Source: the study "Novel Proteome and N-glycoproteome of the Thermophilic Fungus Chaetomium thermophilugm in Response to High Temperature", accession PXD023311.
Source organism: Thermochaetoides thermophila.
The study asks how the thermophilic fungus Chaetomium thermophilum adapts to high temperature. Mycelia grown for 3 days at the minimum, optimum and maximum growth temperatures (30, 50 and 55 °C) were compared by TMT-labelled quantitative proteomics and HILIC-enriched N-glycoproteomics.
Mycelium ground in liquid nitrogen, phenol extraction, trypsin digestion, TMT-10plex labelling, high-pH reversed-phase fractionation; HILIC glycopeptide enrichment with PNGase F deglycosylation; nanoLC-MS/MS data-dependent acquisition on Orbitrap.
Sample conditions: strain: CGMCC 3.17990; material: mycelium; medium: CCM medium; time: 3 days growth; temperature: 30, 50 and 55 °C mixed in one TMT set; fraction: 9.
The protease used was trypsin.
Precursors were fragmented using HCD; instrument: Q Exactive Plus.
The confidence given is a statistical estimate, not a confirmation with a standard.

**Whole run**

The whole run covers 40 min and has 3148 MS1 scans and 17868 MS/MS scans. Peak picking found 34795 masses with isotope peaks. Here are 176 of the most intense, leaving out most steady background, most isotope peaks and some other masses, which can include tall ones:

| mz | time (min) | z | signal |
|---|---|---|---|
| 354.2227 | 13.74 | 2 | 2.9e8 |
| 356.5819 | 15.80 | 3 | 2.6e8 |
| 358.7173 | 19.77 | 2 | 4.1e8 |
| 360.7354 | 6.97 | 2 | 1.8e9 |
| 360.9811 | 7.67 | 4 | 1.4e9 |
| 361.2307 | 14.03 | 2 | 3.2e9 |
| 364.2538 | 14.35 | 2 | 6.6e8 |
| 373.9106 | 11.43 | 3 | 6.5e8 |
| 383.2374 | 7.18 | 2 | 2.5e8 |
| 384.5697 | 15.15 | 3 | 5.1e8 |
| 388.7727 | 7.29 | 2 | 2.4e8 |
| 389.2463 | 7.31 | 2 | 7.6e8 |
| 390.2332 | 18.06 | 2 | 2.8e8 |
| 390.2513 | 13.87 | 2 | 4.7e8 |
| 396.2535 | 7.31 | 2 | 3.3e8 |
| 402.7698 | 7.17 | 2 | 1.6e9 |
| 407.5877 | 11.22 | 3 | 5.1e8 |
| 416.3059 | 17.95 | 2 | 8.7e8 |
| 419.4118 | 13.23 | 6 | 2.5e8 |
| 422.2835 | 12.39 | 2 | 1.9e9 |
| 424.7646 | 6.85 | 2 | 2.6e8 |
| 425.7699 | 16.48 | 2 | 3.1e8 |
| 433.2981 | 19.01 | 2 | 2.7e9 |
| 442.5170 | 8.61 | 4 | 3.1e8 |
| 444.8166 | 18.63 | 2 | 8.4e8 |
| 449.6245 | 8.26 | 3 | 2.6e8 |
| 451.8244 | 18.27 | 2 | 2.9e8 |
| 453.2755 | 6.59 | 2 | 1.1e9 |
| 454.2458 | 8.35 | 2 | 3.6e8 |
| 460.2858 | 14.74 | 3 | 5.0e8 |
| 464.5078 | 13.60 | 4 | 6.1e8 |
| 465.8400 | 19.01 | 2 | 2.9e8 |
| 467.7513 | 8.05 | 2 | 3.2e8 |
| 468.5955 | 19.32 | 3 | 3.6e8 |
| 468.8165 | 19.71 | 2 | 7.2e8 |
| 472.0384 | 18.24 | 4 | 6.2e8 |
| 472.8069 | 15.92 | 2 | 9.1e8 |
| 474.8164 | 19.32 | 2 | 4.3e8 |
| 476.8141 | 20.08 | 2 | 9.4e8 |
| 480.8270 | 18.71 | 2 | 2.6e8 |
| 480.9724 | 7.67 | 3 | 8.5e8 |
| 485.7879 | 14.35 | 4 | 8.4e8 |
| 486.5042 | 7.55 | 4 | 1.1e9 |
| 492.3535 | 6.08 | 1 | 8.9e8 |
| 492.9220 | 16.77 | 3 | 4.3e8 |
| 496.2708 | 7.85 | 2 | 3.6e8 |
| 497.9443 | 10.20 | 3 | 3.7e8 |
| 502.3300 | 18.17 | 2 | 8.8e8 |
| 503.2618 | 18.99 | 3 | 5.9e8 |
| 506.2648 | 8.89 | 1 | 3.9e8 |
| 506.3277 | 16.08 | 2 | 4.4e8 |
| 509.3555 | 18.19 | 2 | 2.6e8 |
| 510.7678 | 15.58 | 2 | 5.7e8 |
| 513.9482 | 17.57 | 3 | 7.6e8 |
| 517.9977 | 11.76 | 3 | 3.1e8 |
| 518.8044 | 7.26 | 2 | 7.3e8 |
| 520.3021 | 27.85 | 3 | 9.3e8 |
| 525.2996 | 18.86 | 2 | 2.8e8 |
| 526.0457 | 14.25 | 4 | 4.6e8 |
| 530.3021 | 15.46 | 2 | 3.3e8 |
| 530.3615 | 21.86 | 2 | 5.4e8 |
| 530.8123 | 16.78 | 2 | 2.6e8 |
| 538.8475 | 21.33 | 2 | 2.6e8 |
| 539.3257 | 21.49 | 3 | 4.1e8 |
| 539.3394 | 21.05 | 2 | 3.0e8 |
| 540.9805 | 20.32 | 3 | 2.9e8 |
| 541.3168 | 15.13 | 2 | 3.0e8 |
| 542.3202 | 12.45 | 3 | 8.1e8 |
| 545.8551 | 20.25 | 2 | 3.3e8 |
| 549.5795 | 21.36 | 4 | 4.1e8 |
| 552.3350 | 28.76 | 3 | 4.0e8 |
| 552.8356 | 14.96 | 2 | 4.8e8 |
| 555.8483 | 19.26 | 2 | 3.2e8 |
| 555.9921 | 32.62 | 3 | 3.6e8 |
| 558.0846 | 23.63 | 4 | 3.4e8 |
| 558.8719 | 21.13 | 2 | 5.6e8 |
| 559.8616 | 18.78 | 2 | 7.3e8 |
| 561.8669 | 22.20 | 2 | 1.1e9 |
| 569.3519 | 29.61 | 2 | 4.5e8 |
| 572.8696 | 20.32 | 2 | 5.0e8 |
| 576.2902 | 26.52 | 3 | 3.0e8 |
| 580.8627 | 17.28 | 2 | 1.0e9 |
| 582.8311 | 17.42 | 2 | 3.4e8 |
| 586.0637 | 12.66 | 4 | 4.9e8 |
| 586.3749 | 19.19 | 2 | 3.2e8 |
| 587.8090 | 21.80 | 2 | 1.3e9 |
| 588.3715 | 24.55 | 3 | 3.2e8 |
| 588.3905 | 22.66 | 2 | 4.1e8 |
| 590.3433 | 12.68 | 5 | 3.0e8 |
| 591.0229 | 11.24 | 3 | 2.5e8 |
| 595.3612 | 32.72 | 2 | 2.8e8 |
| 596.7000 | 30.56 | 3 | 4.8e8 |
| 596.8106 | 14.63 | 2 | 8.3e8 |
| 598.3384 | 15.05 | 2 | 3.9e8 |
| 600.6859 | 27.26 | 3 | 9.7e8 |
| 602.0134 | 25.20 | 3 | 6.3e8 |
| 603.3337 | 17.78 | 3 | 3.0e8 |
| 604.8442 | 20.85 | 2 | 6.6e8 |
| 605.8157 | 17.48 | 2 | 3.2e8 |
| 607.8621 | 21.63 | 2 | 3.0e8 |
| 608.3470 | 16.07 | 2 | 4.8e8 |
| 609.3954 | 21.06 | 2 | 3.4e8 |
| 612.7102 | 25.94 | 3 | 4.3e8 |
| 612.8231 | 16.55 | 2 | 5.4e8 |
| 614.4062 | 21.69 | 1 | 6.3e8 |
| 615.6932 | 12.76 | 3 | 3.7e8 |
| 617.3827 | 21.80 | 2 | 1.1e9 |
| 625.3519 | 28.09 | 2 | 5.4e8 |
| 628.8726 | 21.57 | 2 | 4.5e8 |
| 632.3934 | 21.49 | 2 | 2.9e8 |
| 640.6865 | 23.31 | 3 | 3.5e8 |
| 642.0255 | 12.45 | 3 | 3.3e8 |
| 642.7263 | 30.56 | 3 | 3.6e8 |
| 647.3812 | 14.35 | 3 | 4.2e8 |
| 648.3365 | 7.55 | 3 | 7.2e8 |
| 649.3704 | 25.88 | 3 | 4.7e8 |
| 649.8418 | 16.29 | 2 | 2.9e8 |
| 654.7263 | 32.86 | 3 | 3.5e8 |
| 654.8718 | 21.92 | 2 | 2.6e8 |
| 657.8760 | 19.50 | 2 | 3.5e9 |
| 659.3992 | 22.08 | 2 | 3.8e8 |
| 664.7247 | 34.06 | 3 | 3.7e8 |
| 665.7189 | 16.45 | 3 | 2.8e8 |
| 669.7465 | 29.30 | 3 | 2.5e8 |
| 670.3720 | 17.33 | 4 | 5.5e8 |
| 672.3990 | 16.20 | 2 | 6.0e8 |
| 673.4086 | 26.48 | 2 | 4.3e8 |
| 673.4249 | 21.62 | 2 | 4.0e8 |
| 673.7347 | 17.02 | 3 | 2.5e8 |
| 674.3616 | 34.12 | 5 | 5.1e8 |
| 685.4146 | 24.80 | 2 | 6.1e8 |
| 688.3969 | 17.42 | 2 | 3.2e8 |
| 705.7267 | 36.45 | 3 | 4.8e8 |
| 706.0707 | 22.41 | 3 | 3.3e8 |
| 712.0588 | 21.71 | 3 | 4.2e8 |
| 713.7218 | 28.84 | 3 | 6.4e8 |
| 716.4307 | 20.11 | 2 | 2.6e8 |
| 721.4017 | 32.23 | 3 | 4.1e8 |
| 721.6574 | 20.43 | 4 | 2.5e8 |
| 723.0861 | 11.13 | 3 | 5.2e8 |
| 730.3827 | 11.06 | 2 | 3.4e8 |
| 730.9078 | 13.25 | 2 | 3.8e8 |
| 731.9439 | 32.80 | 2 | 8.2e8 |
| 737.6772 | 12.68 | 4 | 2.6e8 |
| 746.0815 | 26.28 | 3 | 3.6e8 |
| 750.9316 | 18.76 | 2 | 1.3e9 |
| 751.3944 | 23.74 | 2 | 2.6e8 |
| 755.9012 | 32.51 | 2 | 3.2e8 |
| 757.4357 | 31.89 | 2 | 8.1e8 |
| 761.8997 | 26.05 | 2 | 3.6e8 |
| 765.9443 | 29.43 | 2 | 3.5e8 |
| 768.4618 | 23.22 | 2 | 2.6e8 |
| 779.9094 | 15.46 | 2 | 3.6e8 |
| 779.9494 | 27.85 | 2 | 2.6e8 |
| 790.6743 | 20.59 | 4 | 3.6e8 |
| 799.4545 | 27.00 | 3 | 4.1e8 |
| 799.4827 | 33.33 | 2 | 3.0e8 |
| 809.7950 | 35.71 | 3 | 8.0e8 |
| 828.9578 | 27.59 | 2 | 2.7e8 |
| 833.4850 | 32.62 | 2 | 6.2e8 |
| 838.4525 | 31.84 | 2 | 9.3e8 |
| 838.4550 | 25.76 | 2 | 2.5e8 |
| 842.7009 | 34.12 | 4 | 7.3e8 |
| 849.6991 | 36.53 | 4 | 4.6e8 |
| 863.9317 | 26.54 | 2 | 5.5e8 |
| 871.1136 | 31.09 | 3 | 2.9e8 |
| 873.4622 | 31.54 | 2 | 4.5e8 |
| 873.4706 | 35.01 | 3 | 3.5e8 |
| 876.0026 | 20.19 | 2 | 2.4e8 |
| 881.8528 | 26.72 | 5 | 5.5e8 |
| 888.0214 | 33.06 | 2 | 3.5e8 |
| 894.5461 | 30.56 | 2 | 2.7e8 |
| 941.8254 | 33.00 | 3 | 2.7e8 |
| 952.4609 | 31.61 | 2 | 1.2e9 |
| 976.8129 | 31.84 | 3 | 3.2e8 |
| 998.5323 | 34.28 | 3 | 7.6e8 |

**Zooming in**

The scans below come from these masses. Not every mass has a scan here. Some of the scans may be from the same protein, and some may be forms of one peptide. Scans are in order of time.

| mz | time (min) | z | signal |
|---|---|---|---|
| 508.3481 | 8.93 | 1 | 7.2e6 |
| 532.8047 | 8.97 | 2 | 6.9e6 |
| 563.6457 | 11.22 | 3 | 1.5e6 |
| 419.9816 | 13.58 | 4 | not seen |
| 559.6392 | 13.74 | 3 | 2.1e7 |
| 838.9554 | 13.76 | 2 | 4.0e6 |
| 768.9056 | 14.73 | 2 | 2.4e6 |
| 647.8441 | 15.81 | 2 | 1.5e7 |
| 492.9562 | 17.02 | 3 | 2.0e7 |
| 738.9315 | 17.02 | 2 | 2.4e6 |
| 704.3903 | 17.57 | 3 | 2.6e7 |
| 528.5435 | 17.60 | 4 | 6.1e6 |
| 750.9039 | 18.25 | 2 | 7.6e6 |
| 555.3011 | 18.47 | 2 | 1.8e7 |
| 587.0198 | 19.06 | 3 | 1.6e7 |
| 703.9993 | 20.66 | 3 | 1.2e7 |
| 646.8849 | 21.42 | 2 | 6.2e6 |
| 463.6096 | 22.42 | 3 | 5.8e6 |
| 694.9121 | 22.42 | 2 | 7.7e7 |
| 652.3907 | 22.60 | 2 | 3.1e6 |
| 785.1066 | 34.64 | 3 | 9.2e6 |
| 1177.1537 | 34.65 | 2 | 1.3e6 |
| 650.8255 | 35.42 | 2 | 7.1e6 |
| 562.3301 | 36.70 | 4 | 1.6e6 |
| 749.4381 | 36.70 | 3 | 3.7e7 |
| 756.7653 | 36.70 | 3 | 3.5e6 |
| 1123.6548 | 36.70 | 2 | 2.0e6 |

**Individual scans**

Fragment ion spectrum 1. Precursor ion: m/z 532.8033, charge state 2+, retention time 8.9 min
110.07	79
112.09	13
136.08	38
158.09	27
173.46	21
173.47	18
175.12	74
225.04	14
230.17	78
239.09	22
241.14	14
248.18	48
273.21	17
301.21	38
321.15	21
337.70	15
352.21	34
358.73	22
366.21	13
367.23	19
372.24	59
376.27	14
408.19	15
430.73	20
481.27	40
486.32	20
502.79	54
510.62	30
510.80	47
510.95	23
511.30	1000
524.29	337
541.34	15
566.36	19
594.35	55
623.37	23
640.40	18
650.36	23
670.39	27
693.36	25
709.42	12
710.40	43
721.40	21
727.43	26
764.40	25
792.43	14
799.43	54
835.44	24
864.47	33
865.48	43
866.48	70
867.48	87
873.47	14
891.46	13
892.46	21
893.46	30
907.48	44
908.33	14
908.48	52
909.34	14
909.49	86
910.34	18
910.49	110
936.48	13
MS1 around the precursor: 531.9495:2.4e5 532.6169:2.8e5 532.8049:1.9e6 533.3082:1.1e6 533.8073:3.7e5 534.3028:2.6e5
First choice: no confident match

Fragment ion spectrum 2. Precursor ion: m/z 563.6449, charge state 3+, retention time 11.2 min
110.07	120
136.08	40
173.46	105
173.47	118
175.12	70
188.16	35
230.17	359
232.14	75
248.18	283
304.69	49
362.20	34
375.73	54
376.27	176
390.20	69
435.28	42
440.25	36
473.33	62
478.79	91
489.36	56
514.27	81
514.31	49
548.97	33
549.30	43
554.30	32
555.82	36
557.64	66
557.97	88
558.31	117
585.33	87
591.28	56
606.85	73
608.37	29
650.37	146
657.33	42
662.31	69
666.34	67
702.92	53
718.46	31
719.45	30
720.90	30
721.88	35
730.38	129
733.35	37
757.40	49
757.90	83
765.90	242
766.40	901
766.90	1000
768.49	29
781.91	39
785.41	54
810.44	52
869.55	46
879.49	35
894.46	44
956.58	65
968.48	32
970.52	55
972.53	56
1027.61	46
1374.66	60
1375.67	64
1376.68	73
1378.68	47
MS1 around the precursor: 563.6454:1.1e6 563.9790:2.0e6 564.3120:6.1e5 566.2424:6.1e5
First choice: no reliable match

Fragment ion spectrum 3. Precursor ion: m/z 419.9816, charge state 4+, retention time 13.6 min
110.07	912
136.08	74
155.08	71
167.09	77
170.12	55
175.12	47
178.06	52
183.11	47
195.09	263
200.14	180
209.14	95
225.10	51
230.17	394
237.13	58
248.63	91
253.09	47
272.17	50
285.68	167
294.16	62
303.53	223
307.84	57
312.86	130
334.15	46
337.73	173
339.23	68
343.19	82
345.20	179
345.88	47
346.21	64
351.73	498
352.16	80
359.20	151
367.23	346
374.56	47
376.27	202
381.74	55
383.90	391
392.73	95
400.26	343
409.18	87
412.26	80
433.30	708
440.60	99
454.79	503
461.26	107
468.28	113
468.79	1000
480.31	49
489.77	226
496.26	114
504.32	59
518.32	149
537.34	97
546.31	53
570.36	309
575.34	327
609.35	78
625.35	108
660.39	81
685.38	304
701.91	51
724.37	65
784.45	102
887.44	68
First choice: (+229.16)-HIGPGVYDIHSPR (99%)
Protein: 5-methyltetrahydropteroyltriglutamate--homocysteine S-methyltransferase (CTHT_0023250, G0S4R4, Chaetomium thermophilum)
Peak labels:
* 175.12 = y1
* 272.17 = y2
* 359.20 = y3
* 496.26 = y4
* 248.63 = y4^2+
* 609.35 = y5
* 724.37 = y6
* 887.44 = y7
* 367.23 = b1
* 480.31 = b2
* 537.34 = b3
* 346.21 = b5^2+
* 339.23 = a1
* 110.07 = imm. H
* 136.08 = imm. Y
* 230.17 = intact tag

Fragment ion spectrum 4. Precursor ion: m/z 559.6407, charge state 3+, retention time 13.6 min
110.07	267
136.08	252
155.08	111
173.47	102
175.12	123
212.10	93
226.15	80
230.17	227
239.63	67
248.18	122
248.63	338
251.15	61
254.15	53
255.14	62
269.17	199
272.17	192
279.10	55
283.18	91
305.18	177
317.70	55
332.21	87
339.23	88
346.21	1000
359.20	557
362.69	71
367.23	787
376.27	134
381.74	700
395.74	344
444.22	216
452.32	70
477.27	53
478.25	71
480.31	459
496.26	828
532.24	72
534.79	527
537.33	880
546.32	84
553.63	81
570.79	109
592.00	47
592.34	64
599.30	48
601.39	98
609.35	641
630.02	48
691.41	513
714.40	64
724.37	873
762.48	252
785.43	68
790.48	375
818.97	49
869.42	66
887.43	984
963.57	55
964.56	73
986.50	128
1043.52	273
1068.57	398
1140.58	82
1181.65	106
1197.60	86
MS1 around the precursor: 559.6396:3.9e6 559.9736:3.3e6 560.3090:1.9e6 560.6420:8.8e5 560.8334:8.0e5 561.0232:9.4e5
The same neutral mass as scan 3, in a different charge state and at about the same time. Recurring here: scan 3's y1, y2, y3, y4, y4^2+, y5, y6 and y7.
First choice: (+229.16)-HIGPGVYDIHSPR (99%)
Protein: 5-methyltetrahydropteroyltriglutamate--homocysteine S-methyltransferase (CTHT_0023250, G0S4R4, Chaetomium thermophilum)
Peak labels:
* 175.12 = y1
* 272.17 = y2
* 359.20 = y3
* 496.26 = y4
* 248.63 = y4^2+
* 609.35 = y5
* 305.18 = y5^2+
* 724.37 = y6
* 362.69 = y6^2+
* 887.43 = y7
* 444.22 = y7^2+
* 986.50 = y8
* 1043.52 = y9
* 1140.58 = y10
* 570.79 = y10^2+
* 1197.60 = y11
* 599.30 = y11^2+
* 367.23 = b1
* 480.31 = b2
* 537.33 = b3
* 269.17 = b3^2+
* 317.70 = b4^2+
* 691.41 = b5
* 346.21 = b5^2+
* 790.48 = b6
* 395.74 = b6^2+
* 477.27 = b7^2+
* 1068.57 = b8
* 534.79 = b8^2+
* 1181.65 = b9
* 255.14 = y2-NH3
* 478.25 = y4-H2O
* 239.63 = y4-H2O^2+
* 869.42 = y7-H2O
* 339.23 = a1
* 452.32 = a2
* 762.48 = a6
* 553.63 = p-H2O^3+
* 155.08 = internal GP
* 212.10 = internal GPG
* 251.15 = internal IH
* 254.15 = internal PGV
* 279.10 = internal YD
* 532.24 = internal PGVYD
* 110.07 = imm. H
* 136.08 = imm. Y
* 230.17 = intact tag

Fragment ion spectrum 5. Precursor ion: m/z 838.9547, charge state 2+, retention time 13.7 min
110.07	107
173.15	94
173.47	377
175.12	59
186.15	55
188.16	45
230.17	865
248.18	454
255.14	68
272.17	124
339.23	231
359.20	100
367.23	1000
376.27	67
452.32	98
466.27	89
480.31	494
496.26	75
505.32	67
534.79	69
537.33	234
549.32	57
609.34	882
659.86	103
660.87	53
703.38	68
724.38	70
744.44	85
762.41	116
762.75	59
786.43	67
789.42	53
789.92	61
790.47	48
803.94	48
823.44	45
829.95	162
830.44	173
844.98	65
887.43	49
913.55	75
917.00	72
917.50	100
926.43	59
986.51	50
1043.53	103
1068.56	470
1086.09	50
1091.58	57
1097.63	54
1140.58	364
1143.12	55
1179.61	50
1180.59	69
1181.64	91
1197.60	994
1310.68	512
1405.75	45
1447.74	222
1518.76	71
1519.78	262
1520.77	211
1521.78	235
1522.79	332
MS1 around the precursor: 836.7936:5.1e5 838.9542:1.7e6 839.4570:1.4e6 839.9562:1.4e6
Same neutral mass as scan 3, at another charge and at about the same time. Shared peaks include that scan's b2, b3, y1, y2, y3, y4, y5 and y7.
First choice: (+229.16)-HIGPGVYDIHSPR (99%)
Protein: 5-methyltetrahydropteroyltriglutamate--homocysteine S-methyltransferase (CTHT_0023250, G0S4R4, Chaetomium thermophilum)
Peak labels:
* 175.12 = y1
* 272.17 = y2
* 359.20 = y3
* 496.26 = y4
* 609.34 = y5
* 887.43 = y7
* 986.51 = y8
* 1043.53 = y9
* 1140.58 = y10
* 1197.60 = y11
* 1310.68 = y12
* 367.23 = b1
* 480.31 = b2
* 537.33 = b3
* 790.47 = b6
* 1068.56 = b8
* 534.79 = b8^2+
* 1181.64 = b9
* 659.86 = b10^2+
* 1405.75 = b11
* 703.38 = b11^2+
* 255.14 = y2-NH3
* 339.23 = a1
* 452.32 = a2
* 829.95 = p-H2O^2+
* 830.44 = p-NH3^2+
* 110.07 = imm. H
* 230.17 = intact tag

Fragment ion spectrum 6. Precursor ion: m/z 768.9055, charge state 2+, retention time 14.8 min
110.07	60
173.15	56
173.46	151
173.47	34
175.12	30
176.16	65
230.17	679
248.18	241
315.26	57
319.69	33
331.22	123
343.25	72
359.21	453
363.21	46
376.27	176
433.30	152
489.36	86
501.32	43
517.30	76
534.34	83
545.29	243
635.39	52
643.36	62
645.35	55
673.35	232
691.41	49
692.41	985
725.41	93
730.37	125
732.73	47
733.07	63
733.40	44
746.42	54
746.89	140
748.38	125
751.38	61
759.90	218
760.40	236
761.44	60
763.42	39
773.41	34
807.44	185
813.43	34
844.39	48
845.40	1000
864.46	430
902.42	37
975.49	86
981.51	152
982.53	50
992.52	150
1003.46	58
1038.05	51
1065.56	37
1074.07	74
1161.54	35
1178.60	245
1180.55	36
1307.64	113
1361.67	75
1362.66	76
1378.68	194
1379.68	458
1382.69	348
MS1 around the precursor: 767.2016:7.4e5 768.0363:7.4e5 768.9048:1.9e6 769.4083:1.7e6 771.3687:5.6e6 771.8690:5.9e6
First choice: (+229.16)-EWQGN(+0.98)GTTGK(+229.16) (99%)
Protein: DUF1776-domain-containing protein (CTHT_0059220, G0SD76, Chaetomium thermophilum)
Peak labels:
* 376.27 = y1
* 433.30 = y2
* 534.34 = y3
* 635.39 = y4
* 692.41 = y5
* 807.44 = y6
* 864.46 = y7
* 992.52 = y8
* 1178.60 = y9
* 359.21 = b1
* 545.29 = b2
* 673.35 = b3
* 730.37 = b4
* 845.40 = b5
* 902.42 = b6
* 1003.46 = b7
* 1161.54 = b9
* 975.49 = y8-NH3
* 331.22 = a1
* 517.30 = a2
* 645.35 = a3
* 759.90 = p-H2O^2+
* 760.40 = p-NH3^2+
* 230.17 = intact tag

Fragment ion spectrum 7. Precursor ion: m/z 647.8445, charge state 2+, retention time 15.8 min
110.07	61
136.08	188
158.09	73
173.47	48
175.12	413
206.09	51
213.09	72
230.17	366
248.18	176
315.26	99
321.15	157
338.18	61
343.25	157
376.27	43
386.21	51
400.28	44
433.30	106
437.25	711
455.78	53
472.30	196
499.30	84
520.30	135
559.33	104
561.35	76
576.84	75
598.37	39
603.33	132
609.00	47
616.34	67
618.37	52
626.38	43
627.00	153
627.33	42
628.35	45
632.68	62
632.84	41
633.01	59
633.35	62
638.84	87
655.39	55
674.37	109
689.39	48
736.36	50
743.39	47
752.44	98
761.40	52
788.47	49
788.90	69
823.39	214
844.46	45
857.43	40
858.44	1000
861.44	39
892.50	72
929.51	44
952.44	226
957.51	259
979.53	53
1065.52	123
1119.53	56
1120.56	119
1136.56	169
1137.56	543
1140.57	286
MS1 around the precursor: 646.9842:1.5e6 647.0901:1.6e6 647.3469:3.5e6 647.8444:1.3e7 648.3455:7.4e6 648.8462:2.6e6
First choice: (+229.16)-LESSPDVYR (99%)
Protein: N-terminal acetyltransferase-like protein (CTHT_0066240, G0SGG4, Chaetomium thermophilum)
Peak labels:
* 175.12 = y1
* 338.18 = y2
* 437.25 = y3
* 736.36 = y6
* 823.39 = y7
* 952.44 = y8
* 343.25 = b1
* 472.30 = b2
* 559.33 = b3
* 858.44 = b6
* 957.51 = b7
* 1120.56 = b8
* 158.09 = y1-NH3
* 321.15 = y2-NH3
* 628.35 = b4-H2O
* 315.26 = a1
* 929.51 = a7
* 638.84 = p-H2O^2+
* 213.09 = internal PD
* 136.08 = imm. Y
* 230.17 = intact tag

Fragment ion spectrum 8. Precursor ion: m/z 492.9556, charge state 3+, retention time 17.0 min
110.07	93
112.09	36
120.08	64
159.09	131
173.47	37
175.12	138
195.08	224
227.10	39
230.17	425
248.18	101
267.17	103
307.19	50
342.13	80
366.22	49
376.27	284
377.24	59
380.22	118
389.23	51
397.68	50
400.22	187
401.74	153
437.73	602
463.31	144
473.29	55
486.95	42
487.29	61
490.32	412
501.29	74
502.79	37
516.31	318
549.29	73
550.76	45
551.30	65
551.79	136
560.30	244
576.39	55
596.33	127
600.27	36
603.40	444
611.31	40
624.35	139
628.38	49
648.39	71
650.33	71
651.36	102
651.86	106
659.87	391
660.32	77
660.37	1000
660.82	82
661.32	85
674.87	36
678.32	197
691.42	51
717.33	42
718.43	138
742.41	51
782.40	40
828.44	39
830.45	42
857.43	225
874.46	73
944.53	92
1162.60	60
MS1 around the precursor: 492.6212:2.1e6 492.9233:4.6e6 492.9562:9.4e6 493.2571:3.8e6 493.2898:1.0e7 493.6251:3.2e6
First choice: (+229.16)-FRPEDLNK(+229.16) (99%)
Protein: N-terminal acetyltransferase-like protein (CTHT_0066240, G0SGG4, Chaetomium thermophilum)
Peak labels:
* 376.27 = y1
* 490.32 = y2
* 603.40 = y3
* 718.43 = y4
* 944.53 = y6
* 377.24 = b1
* 267.17 = b2^2+
* 380.22 = b4^2+
* 874.46 = b5
* 437.73 = b5^2+
* 551.30 = b7^2+
* 473.29 = y2-NH3
* 830.45 = y5-NH3
* 516.31 = b2-NH3
* 307.19 = b3-NH3^2+
* 742.41 = b4-NH3
* 857.43 = b5-NH3
* 486.95 = p-H2O^3+
* 487.29 = p-NH3^3+
* 342.13 = internal PED
* 112.09 = imm. R-NH3
* 120.08 = imm. F
* 230.17 = intact tag

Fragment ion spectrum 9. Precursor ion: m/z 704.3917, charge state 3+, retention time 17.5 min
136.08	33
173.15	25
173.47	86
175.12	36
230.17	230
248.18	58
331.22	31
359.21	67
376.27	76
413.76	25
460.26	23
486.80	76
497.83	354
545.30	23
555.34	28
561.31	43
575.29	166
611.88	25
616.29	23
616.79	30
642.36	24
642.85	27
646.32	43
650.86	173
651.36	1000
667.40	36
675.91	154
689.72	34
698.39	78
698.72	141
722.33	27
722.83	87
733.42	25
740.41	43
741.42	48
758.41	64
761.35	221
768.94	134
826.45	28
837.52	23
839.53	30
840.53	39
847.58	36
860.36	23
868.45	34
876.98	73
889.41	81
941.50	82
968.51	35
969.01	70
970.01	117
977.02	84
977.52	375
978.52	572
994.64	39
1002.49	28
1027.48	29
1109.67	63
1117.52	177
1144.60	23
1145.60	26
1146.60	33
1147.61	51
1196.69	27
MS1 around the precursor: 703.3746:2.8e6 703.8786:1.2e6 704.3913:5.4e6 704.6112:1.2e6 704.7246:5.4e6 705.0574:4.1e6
First choice: (+229.16)-ETDADQIDFNK(+229.16)K(+229.16) (99%)
Protein: Protein phosphatase PP2A regulatory subunit B (CTHT_0010180, G0S0I9, Chaetomium thermophilum)
Peak labels:
* 376.27 = y1
* 847.58 = y3
* 994.64 = y4
* 497.83 = y4^2+
* 1109.67 = y5
* 555.34 = y5^2+
* 611.88 = y6^2+
* 675.91 = y7^2+
* 733.42 = y8^2+
* 768.94 = y9^2+
* 826.45 = y10^2+
* 876.98 = y11^2+
* 359.21 = b1
* 460.26 = b2
* 575.29 = b3
* 646.32 = b4
* 761.35 = b5
* 889.41 = b6
* 1002.49 = b7
* 1117.52 = b8
* 868.45 = b11^2+
* 667.40 = y7-NH3^2+
* 331.22 = a1
* 698.39 = p-H2O^3+
* 698.72 = p-NH3^3+
* 230.17 = intact tag

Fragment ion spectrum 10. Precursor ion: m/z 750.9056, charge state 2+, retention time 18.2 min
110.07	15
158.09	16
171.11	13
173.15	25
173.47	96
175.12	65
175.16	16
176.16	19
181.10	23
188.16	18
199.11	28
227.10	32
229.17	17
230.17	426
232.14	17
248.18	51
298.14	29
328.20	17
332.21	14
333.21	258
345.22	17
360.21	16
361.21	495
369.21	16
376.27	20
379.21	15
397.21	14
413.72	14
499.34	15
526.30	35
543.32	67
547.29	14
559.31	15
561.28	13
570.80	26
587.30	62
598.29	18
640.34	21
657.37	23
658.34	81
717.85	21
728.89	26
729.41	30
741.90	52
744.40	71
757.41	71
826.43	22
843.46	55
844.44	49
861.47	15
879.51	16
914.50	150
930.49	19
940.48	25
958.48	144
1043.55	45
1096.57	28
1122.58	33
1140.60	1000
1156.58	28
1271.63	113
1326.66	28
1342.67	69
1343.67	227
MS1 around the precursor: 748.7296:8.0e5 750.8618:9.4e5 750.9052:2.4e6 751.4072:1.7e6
First choice: (+229.16)-MPEAVSNPTLGR (99%)
Protein: Uncharacterized protein (CTHT_0071690, G0SFQ1, Chaetomium thermophilum)
Peak labels:
* 175.12 = y1
* 232.14 = y2
* 345.22 = y3
* 543.32 = y5
* 657.37 = y6
* 744.40 = y7
* 843.46 = y8
* 914.50 = y9
* 1043.55 = y10
* 1140.60 = y11
* 570.80 = y11^2+
* 361.21 = b1
* 587.30 = b3
* 658.34 = b4
* 757.41 = b5
* 844.44 = b6
* 958.48 = b7
* 1156.58 = b9
* 158.09 = y1-NH3
* 328.20 = y3-NH3
* 526.30 = y5-NH3
* 413.72 = y8-NH3^2+
* 1122.58 = y11-H2O
* 826.43 = b6-H2O
* 940.48 = b7-H2O
* 333.21 = a1
* 559.31 = a3
* 729.41 = a5
* 930.49 = a7
* 741.90 = p-H2O^2+
* 171.11 = internal AV
* 181.10 = internal PT-H2O
* 199.11 = internal PT
* 227.10 = internal PE
* 298.14 = internal PEA
* 369.21 = internal PTLG
* 397.21 = internal PEAV
* 598.29 = internal PEAVSN
* 230.17 = intact tag

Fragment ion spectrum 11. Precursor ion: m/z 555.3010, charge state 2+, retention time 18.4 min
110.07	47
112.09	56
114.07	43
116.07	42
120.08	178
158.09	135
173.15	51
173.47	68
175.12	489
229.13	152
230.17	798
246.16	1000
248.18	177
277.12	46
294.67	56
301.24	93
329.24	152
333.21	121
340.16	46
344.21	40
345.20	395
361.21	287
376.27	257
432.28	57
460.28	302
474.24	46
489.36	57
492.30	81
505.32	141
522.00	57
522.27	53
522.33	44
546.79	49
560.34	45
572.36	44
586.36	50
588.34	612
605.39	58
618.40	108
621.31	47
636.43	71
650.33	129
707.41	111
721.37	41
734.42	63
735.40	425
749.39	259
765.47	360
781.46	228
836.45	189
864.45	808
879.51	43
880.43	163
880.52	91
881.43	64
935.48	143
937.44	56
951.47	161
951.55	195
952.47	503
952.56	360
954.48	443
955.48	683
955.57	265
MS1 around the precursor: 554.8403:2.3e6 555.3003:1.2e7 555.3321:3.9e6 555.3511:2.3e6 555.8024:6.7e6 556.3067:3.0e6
First choice: (+229.16)-MVQFEAR (99%)
Protein: Uncharacterized protein (CTHT_0035920, G0S727, Chaetomium thermophilum)
Peak labels:
* 175.12 = y1
* 246.16 = y2
* 522.27 = y4
* 650.33 = y5
* 749.39 = y6
* 361.21 = b1
* 460.28 = b2
* 588.34 = b3
* 735.40 = b4
* 864.45 = b5
* 935.48 = b6
* 158.09 = y1-NH3
* 229.13 = y2-NH3
* 333.21 = a1
* 432.28 = a2
* 560.34 = a3
* 707.41 = a4
* 836.45 = a5
* 546.79 = p-NH3^2+
* 277.12 = internal FE
* 112.09 = imm. R-NH3
* 120.08 = imm. F
* 230.17 = intact tag

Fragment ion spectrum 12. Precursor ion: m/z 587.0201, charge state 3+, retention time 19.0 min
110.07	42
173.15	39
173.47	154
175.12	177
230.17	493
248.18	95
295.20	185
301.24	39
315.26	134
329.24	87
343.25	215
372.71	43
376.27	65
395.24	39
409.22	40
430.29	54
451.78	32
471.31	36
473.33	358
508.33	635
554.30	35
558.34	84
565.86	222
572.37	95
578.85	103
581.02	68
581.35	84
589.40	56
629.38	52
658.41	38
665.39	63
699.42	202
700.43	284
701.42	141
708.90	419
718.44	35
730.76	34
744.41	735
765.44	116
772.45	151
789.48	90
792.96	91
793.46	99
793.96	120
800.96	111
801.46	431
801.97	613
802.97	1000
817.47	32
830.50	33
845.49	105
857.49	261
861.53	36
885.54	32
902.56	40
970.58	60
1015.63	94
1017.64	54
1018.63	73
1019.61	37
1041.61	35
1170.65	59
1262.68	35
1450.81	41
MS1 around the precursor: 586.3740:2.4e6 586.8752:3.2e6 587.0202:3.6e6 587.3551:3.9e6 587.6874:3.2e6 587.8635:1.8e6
First choice: (+229.16)-ISQADLLAEGK(+229.16)R (99%)
Protein: 5-methyltetrahydropteroyltriglutamate--homocysteine S-methyltransferase (CTHT_0023250, G0S4R4, Chaetomium thermophilum)
Peak labels:
* 175.12 = y1
* 589.40 = y3
* 295.20 = y3^2+
* 718.44 = y4
* 789.48 = y5
* 395.24 = y5^2+
* 902.56 = y6
* 451.78 = y6^2+
* 508.33 = y7^2+
* 665.39 = y10^2+
* 708.90 = y11^2+
* 343.25 = b1
* 430.29 = b2
* 558.34 = b3
* 629.38 = b4
* 744.41 = b5
* 857.49 = b6
* 970.58 = b7
* 1041.61 = b8
* 1170.65 = b9
* 572.37 = y3-NH3
* 700.43 = y4-H2O
* 701.42 = y4-NH3
* 772.45 = y5-NH3
* 885.54 = y6-NH3
* 315.26 = a1
* 581.02 = p-H2O^3+
* 581.35 = p-NH3^3+
* 230.17 = intact tag

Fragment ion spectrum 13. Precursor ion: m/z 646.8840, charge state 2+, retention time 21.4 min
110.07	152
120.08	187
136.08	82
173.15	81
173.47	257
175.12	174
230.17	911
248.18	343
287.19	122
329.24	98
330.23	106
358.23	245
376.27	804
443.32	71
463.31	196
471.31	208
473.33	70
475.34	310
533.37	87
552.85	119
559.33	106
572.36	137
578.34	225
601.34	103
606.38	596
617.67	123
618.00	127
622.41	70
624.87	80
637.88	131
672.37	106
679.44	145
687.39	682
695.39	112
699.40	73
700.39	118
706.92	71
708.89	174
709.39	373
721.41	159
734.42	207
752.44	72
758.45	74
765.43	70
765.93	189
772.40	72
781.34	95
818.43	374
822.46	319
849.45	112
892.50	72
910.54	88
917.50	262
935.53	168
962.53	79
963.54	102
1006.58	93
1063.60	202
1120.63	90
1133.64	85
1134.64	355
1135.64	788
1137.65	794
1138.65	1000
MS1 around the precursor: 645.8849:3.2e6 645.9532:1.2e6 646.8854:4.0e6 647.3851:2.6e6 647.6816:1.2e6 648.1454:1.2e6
First choice: (+229.16)-GALTN(+0.98)MVK(+229.16) (99%)
Protein: 5-methyltetrahydropteroyltriglutamate--homocysteine S-methyltransferase (CTHT_0023250, G0S4R4, Chaetomium thermophilum)
Peak labels:
* 376.27 = y1
* 475.34 = y2
* 606.38 = y3
* 721.41 = y4
* 822.46 = y5
* 935.53 = y6
* 1006.58 = y7
* 287.19 = b1
* 358.23 = b2
* 471.31 = b3
* 572.36 = b4
* 687.39 = b5
* 818.43 = b6
* 917.50 = b7
* 330.23 = a2
* 443.32 = a3
* 637.88 = p-H2O^2+
* 230.17 = intact tag

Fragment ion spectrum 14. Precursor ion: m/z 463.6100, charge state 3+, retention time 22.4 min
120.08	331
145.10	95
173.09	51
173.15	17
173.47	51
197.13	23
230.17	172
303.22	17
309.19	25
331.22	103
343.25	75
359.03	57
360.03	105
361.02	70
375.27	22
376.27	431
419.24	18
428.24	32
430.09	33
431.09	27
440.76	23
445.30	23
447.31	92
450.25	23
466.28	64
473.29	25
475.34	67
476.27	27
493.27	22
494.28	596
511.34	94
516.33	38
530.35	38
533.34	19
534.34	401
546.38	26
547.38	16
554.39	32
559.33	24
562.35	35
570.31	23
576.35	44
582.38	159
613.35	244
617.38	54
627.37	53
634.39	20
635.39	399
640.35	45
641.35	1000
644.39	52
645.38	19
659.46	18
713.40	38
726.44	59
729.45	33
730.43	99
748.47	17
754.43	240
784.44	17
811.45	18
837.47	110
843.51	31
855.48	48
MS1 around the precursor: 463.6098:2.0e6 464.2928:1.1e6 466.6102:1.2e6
First choice: (+229.16)-TYFITASK(+229.16) (99%)
Protein: Eukaryotic translation initiation factor 3 subunit I (TIF34, G0S9H3, Chaetomium thermophilum)
Peak labels:
* 376.27 = y1
* 534.34 = y3
* 635.39 = y4
* 748.47 = y5
* 331.22 = b1
* 494.28 = b2
* 641.35 = b3
* 754.43 = b4
* 855.48 = b5
* 445.30 = y2-H2O
* 516.33 = y3-H2O
* 617.38 = y4-H2O
* 309.19 = y4-H2O^2+
* 476.27 = b2-H2O
* 837.47 = b5-H2O
* 303.22 = a1
* 466.28 = a2
* 613.35 = a3
* 726.44 = a4
* 145.10 = internal TA-CO
* 173.09 = internal TA
* 120.08 = imm. F
* 230.17 = intact tag

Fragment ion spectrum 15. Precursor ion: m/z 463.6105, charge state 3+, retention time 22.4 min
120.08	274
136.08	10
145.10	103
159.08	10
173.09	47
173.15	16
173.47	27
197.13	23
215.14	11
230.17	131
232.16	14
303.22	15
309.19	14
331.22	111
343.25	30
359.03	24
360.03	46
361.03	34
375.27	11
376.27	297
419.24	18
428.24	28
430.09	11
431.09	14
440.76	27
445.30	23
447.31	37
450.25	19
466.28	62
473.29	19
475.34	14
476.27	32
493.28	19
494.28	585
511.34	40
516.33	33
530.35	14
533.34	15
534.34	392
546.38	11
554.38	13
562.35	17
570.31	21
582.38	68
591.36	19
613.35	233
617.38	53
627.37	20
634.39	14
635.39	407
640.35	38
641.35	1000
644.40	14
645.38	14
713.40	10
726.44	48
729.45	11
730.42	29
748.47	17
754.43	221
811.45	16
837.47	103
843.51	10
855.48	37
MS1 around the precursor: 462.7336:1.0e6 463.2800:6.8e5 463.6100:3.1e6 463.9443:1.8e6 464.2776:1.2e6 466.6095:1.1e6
The same precursor as scan 14 and at about the same time. Recurring here: scan 14's b2, b3, b4, b5, y1, y3, y4 and y5.
First choice: (+229.16)-TYFITASK(+229.16) (99%)
Protein: Eukaryotic translation initiation factor 3 subunit I (TIF34, G0S9H3, Chaetomium thermophilum)
Peak labels:
* 376.27 = y1
* 232.16 = y2^2+
* 534.34 = y3
* 635.39 = y4
* 748.47 = y5
* 331.22 = b1
* 494.28 = b2
* 641.35 = b3
* 754.43 = b4
* 855.48 = b5
* 445.30 = y2-H2O
* 516.33 = y3-H2O
* 617.38 = y4-H2O
* 309.19 = y4-H2O^2+
* 476.27 = b2-H2O
* 837.47 = b5-H2O
* 303.22 = a1
* 466.28 = a2
* 613.35 = a3
* 726.44 = a4
* 145.10 = internal TA-CO
* 159.08 = internal AS
* 173.09 = internal TA
* 197.13 = internal IT-H2O
* 215.14 = internal IT
* 120.08 = imm. F
* 136.08 = imm. Y
* 230.17 = intact tag

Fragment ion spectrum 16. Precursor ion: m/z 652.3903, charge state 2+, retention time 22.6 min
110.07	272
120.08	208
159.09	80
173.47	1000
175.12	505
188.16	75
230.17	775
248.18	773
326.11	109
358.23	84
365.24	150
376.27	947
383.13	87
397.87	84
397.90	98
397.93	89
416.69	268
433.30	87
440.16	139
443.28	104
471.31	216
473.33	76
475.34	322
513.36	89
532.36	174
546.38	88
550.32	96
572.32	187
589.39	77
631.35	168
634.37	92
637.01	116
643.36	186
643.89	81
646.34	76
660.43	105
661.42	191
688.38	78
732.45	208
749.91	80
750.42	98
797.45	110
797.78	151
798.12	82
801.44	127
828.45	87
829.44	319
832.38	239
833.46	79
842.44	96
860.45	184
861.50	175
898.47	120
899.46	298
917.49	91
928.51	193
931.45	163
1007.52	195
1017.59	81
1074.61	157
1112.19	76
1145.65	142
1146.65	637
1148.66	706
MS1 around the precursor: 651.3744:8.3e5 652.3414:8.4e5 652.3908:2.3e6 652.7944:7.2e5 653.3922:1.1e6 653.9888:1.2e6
First choice: (+229.16)-GGVEAWVK(+229.16) (99%)
Protein: DUF1776-domain-containing protein (CTHT_0059220, G0SD76, Chaetomium thermophilum)
Peak labels:
* 376.27 = y1
* 475.34 = y2
* 661.42 = y3
* 732.45 = y4
* 861.50 = y5
* 1017.59 = y7
* 443.28 = b3
* 572.32 = b4
* 643.36 = b5
* 829.44 = b6
* 928.51 = b7
* 801.44 = a6
* 159.09 = imm. W
* 230.17 = intact tag

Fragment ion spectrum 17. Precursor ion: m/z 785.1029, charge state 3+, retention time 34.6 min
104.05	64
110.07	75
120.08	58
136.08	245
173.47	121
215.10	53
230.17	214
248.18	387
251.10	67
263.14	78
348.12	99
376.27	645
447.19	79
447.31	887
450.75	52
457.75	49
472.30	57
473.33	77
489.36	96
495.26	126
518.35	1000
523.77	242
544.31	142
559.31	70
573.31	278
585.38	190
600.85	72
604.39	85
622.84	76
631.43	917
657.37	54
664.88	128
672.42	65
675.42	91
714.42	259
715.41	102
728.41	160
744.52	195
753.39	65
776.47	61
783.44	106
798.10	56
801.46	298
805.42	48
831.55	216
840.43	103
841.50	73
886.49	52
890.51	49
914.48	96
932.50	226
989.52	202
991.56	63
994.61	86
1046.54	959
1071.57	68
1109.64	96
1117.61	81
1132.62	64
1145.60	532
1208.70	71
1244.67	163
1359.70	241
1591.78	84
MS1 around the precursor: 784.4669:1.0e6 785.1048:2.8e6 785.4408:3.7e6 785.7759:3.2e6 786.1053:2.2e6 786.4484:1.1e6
First choice: (+229.16)-ELIESMGGVVDYSILAAK(+229.16) (99%)
Protein: Large ribosomal subunit protein uL2m (CTHT_0009980, G0S0G9, Chaetomium thermophilum)
Peak labels:
* 376.27 = y1
* 447.31 = y2
* 518.35 = y3
* 631.43 = y4
* 744.52 = y5
* 831.55 = y6
* 994.61 = y7
* 1109.64 = y8
* 1208.70 = y9
* 472.30 = b2
* 585.38 = b3
* 714.42 = b4
* 801.46 = b5
* 932.50 = b6
* 989.52 = b7
* 1046.54 = b8
* 1145.60 = b9
* 1244.67 = b10
* 1359.70 = b11
* 783.44 = b5-H2O
* 914.48 = b6-H2O
* 1591.78 = b13-H2O
* 1117.61 = a9
* 215.10 = internal VD
* 251.10 = internal YS
* 104.05 = imm. M
* 136.08 = imm. Y
* 230.17 = intact tag

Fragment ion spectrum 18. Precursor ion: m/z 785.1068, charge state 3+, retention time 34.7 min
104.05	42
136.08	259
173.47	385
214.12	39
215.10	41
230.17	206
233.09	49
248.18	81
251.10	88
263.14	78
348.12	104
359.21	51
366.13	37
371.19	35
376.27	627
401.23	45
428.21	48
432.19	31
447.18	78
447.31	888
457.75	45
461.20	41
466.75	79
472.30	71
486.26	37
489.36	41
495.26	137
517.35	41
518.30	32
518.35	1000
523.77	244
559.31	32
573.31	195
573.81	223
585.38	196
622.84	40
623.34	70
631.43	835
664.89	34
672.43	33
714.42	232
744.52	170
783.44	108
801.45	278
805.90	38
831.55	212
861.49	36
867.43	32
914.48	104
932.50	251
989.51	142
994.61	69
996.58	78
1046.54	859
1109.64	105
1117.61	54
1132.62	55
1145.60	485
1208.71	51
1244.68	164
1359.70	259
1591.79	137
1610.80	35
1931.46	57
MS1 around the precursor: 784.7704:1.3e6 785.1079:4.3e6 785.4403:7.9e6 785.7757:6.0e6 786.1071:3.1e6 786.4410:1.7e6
Same precursor as scan 17 and at about the same time. Shared peaks include that scan's y2, y3, y4, y5, y6, y7, y8 and y9.
First choice: (+229.16)-ELIESMGGVVDYSILAAK(+229.16) (99%)
Protein: Large ribosomal subunit protein uL2m (CTHT_0009980, G0S0G9, Chaetomium thermophilum)
Peak labels:
* 376.27 = y1
* 447.31 = y2
* 518.35 = y3
* 631.43 = y4
* 744.52 = y5
* 831.55 = y6
* 994.61 = y7
* 1109.64 = y8
* 1208.71 = y9
* 359.21 = b1
* 472.30 = b2
* 585.38 = b3
* 714.42 = b4
* 801.45 = b5
* 932.50 = b6
* 989.51 = b7
* 1046.54 = b8
* 1145.60 = b9
* 1244.68 = b10
* 1359.70 = b11
* 783.44 = b5-H2O
* 914.48 = b6-H2O
* 1591.79 = b13-H2O
* 1117.61 = a9
* 214.12 = internal GGV
* 215.10 = internal VD
* 233.09 = internal YS-H2O
* 251.10 = internal YS
* 348.12 = internal DYS-H2O
* 366.13 = internal DYS
* 371.19 = internal GVVD
* 104.05 = imm. M
* 136.08 = imm. Y
* 230.17 = intact tag

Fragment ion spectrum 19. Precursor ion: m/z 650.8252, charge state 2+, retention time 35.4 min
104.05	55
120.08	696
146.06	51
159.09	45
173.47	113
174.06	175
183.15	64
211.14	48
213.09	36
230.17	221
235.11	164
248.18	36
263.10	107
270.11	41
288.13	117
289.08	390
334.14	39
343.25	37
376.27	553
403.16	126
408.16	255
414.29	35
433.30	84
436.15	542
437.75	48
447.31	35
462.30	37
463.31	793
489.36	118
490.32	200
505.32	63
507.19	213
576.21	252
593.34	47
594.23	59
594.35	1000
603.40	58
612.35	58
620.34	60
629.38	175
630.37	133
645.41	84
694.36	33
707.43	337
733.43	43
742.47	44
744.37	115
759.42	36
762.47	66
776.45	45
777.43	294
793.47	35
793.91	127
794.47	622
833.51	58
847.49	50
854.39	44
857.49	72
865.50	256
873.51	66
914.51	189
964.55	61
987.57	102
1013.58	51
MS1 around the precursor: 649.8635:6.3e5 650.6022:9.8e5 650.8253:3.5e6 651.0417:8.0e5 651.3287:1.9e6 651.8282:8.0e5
First choice: (+42.01)-MDFASLMSK(+229.16) (99%)
Protein: Pre-mRNA-splicing factor 18 (CTHT_0024370, G0S5D0, Chaetomium thermophilum)
Peak labels:
* 376.27 = y1
* 463.31 = y2
* 594.35 = y3
* 707.43 = y4
* 794.47 = y5
* 865.50 = y6
* 174.06 = b1
* 289.08 = b2
* 436.15 = b3
* 507.19 = b4
* 594.23 = b5
* 776.45 = y5-H2O
* 777.43 = y5-NH3
* 847.49 = y6-H2O
* 576.21 = b5-H2O
* 146.06 = a1
* 408.16 = a3
* 235.11 = internal DF-CO
* 263.10 = internal DF
* 334.14 = internal DFA
* 104.05 = imm. M
* 120.08 = imm. F
* 230.17 = intact tag
Apparently also in the isolation window: (+229.16)-ADITFPIMALC(+57.02)LK(+229.16), 3+, precursor 651.04. Ions: y2 489.36, y4 762.47, y5 833.51, y6 964.55, b7 987.57

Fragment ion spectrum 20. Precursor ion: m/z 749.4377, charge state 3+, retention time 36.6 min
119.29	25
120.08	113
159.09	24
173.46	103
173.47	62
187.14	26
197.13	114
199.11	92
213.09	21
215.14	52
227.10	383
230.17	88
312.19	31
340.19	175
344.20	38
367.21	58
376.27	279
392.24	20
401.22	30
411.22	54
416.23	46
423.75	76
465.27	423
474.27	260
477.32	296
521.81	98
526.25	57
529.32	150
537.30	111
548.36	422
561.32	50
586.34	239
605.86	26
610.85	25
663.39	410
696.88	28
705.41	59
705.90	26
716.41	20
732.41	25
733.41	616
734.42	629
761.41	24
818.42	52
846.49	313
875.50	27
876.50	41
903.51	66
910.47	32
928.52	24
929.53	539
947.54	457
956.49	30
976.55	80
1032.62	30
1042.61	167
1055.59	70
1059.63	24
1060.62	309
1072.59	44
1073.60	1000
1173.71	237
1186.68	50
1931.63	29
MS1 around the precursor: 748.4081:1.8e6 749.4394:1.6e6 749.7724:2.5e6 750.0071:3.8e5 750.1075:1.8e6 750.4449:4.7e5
First choice: (+229.16)-DAIGFITLLPEIADATK(+229.16) (99%)
Protein: Nitronate monooxygenase domain-containing protein (CTHT_0074680, G0SI66, Chaetomium thermophilum)
Peak labels:
* 376.27 = y1
* 477.32 = y2
* 548.36 = y3
* 663.39 = y4
* 734.42 = y5
* 976.55 = y7
* 1073.60 = y8
* 537.30 = y8^2+
* 1186.68 = y9
* 416.23 = b2
* 529.32 = b3
* 586.34 = b4
* 733.41 = b5
* 846.49 = b6
* 947.54 = b7
* 1060.62 = b8
* 1173.71 = b9
* 716.41 = y5-H2O
* 1055.59 = y8-H2O
* 929.53 = b7-H2O
* 1042.61 = b8-H2O
* 705.41 = a5
* 1032.62 = a8
* 187.14 = internal IT-CO
* 197.13 = internal IT-H2O
* 199.11 = internal PE-CO
* 215.14 = internal IT
* 227.10 = internal PE
* 340.19 = internal LPE
* 411.22 = internal PEIA
* 526.25 = internal PEIAD
* 120.08 = imm. F
* 230.17 = intact tag

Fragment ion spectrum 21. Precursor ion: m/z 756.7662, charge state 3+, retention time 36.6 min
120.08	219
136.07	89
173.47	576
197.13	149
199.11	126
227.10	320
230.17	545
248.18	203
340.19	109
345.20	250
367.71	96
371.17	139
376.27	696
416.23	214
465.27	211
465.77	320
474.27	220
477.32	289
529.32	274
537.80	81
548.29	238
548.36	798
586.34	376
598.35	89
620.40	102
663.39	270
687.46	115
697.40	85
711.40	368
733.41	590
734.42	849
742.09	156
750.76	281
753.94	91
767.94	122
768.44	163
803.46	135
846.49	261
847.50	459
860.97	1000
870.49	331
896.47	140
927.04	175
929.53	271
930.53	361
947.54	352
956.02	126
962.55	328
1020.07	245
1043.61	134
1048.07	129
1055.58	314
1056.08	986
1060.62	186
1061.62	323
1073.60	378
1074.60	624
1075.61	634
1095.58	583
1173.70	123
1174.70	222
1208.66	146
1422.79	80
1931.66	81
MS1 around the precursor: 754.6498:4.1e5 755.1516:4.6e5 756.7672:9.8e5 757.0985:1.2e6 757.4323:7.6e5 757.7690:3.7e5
Compared with scan 20, the neutral mass is about 21.99 Da heavier. The peaks in common include scan 20's b7, b8, b9, y1, y2, y3, y4 and y5. Shifted by that mass, divided by the ion's charge: that scan's y8 to 1095.58, y8^2+ to 548.29, y9 to 1208.66.
First choice: (+229.16)-DAIGFITLLPEIADATK(+229.16) + a sodium ion in place of a proton (+21.982 Da) (site open) (90%)
Protein: Nitronate monooxygenase domain-containing protein (CTHT_0074680, G0SI66, Chaetomium thermophilum)
Peak labels:
* 376.27 = y1
* 477.32 = y2
* 548.36 = y3
* 663.39 = y4
* 734.42 = y5
* 847.50 = y6
* 1095.58 = y8
* 548.29 = y8^2+
* 1208.66 = y9
* 1422.79 = y11
* 768.44 = y12^2+
* 870.49 = y14^2+
* 927.04 = y15^2+
* 962.55 = y16^2+
* 345.20 = b1
* 416.23 = b2
* 529.32 = b3
* 586.34 = b4
* 733.41 = b5
* 846.49 = b6
* 947.54 = b7
* 1060.62 = b8
* 1173.70 = b9
* 929.53 = b7-H2O
* 750.76 = p-H2O^3+
* 120.08 = imm. F
* 230.17 = intact tag

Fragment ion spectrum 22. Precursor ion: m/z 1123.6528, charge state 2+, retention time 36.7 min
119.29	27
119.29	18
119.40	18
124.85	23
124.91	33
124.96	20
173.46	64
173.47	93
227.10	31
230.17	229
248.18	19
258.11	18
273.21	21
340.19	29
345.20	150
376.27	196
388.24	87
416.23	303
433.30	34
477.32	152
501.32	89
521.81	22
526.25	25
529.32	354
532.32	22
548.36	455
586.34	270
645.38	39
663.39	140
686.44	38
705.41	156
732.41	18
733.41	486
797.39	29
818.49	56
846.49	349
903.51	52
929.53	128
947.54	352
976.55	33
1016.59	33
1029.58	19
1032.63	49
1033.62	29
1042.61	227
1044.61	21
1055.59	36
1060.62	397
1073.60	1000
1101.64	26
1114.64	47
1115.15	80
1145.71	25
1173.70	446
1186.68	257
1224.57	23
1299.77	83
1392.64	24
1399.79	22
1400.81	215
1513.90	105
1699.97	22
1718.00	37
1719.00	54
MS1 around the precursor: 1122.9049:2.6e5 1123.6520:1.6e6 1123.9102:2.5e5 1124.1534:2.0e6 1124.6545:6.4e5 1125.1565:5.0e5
Same neutral mass as scan 20, at another charge and at about the same time. Shared peaks include scan 20's b9, y1, y2, y3, y4, y7, y8 and y9.
First choice: (+229.16)-DAIGFITLLPEIADATK(+229.16) (99%)
Protein: Nitronate monooxygenase domain-containing protein (CTHT_0074680, G0SI66, Chaetomium thermophilum)
Peak labels:
* 376.27 = y1
* 477.32 = y2
* 548.36 = y3
* 663.39 = y4
* 976.55 = y7
* 1073.60 = y8
* 1186.68 = y9
* 1299.77 = y10
* 1400.81 = y11
* 1513.90 = y12
* 1718.00 = y14
* 345.20 = b1
* 416.23 = b2
* 529.32 = b3
* 586.34 = b4
* 733.41 = b5
* 846.49 = b6
* 947.54 = b7
* 1060.62 = b8
* 1173.70 = b9
* 1399.79 = b11
* 645.38 = y4-H2O
* 1055.59 = y8-H2O
* 1699.97 = y14-H2O
* 929.53 = b7-H2O
* 1042.61 = b8-H2O
* 388.24 = a2
* 501.32 = a3
* 705.41 = a5
* 818.49 = a6
* 1145.71 = a9
* 1114.64 = p-H2O^2+
* 1115.15 = p-NH3^2+
* 227.10 = internal PE
* 258.11 = internal ADA
* 340.19 = internal LPE
* 526.25 = internal PEIAD
* 230.17 = intact tag
* 1719.00 = y14 M+1

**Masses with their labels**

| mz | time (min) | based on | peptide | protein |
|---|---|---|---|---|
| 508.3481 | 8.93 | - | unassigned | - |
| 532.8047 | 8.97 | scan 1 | unassigned | - |
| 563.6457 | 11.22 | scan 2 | unassigned | - |
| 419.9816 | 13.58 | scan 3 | (+229.16)-HIGPGVYDIHSPR | 5-methyltetrahydropteroyltriglutamate--homocysteine S-methyltransferase (G0S4R4) |
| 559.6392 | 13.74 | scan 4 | (+229.16)-HIGPGVYDIHSPR | 5-methyltetrahydropteroyltriglutamate--homocysteine S-methyltransferase (G0S4R4) |
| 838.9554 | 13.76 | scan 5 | (+229.16)-HIGPGVYDIHSPR | 5-methyltetrahydropteroyltriglutamate--homocysteine S-methyltransferase (G0S4R4) |
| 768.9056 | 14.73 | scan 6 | (+229.16)-EWQGN(+0.98)GTTGK(+229.16) | DUF1776-domain-containing protein (G0SD76) |
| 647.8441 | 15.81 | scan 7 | (+229.16)-LESSPDVYR | N-terminal acetyltransferase-like protein (G0SGG4) |
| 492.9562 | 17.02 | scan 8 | (+229.16)-FRPEDLNK(+229.16) | N-terminal acetyltransferase-like protein (G0SGG4) |
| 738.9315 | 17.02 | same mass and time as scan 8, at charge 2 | (+229.16)-FRPEDLNK(+229.16) | N-terminal acetyltransferase-like protein (G0SGG4) |
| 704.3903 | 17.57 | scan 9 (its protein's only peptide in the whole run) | (+229.16)-ETDADQIDFNK(+229.16)K(+229.16) | Protein phosphatase PP2A regulatory subunit B (G0S0I9) (rests on one peptide) |
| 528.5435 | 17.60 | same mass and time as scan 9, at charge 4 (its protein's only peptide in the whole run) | (+229.16)-ETDADQIDFNK(+229.16)K(+229.16) | Protein phosphatase PP2A regulatory subunit B (G0S0I9) (rests on one peptide) |
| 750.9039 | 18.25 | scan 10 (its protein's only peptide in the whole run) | (+229.16)-MPEAVSNPTLGR | Uncharacterized protein (G0SFQ1) (rests on one peptide) |
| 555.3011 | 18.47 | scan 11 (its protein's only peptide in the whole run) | (+229.16)-MVQFEAR | Uncharacterized protein (G0S727) (rests on one peptide) |
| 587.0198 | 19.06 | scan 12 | (+229.16)-ISQADLLAEGK(+229.16)R | 5-methyltetrahydropteroyltriglutamate--homocysteine S-methyltransferase (G0S4R4) |
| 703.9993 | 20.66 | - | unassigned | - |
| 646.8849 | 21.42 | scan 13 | (+229.16)-GALTN(+0.98)MVK(+229.16) | 5-methyltetrahydropteroyltriglutamate--homocysteine S-methyltransferase (G0S4R4) |
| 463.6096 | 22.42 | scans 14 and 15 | (+229.16)-TYFITASK(+229.16) | TIF34 |
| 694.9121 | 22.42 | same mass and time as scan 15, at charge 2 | (+229.16)-TYFITASK(+229.16) | TIF34 |
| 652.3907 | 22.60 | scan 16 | (+229.16)-GGVEAWVK(+229.16) | DUF1776-domain-containing protein (G0SD76) |
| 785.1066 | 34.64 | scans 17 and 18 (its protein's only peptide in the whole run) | (+229.16)-ELIESMGGVVDYSILAAK(+229.16) | Large ribosomal subunit protein uL2m (G0S0G9) (rests on one peptide) |
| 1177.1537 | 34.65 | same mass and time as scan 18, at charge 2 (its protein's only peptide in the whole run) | (+229.16)-ELIESMGGVVDYSILAAK(+229.16) | Large ribosomal subunit protein uL2m (G0S0G9) (rests on one peptide) |
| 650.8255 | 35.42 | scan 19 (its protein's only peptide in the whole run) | (+42.01)-MDFASLMSK(+229.16) | Pre-mRNA-splicing factor 18 (G0S5D0) (rests on one peptide) |
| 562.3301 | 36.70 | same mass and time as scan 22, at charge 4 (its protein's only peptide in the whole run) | (+229.16)-DAIGFITLLPEIADATK(+229.16) | Nitronate monooxygenase domain-containing protein (G0SI66) (rests on one peptide) |
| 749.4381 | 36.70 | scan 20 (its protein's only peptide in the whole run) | (+229.16)-DAIGFITLLPEIADATK(+229.16) | Nitronate monooxygenase domain-containing protein (G0SI66) (rests on one peptide) |
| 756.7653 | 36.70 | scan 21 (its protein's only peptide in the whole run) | (+229.16)-DAIGFITLLPEIADATK(+229.16) and a sodium ion in place of a proton (+21.982 Da), position not fixed by the fragments | Nitronate monooxygenase domain-containing protein (G0SI66) (rests on one peptide) |
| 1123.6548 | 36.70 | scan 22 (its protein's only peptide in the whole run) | (+229.16)-DAIGFITLLPEIADATK(+229.16) | Nitronate monooxygenase domain-containing protein (G0SI66) (rests on one peptide) |

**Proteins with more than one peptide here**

- Scans 3, 4, 5, 12 and 13: 3 peptides of 5-methyltetrahydropteroyltriglutamate--homocysteine S-methyltransferase (CTHT_0023250, G0S4R4, Chaetomium thermophilum). These scans cover residues 30-41, 696-708 and 749-756 of its 769 residues.
- Scans 6 and 16: 2 peptides of DUF1776-domain-containing protein (CTHT_0059220, G0SD76, Chaetomium thermophilum). These scans cover residues 174-181 and 669-678 of its 732 residues.
- Scans 7 and 8: 2 peptides of N-terminal acetyltransferase-like protein (CTHT_0066240, G0SGG4, Chaetomium thermophilum). These scans cover residues 7-14 and 61-69 of its 235 residues.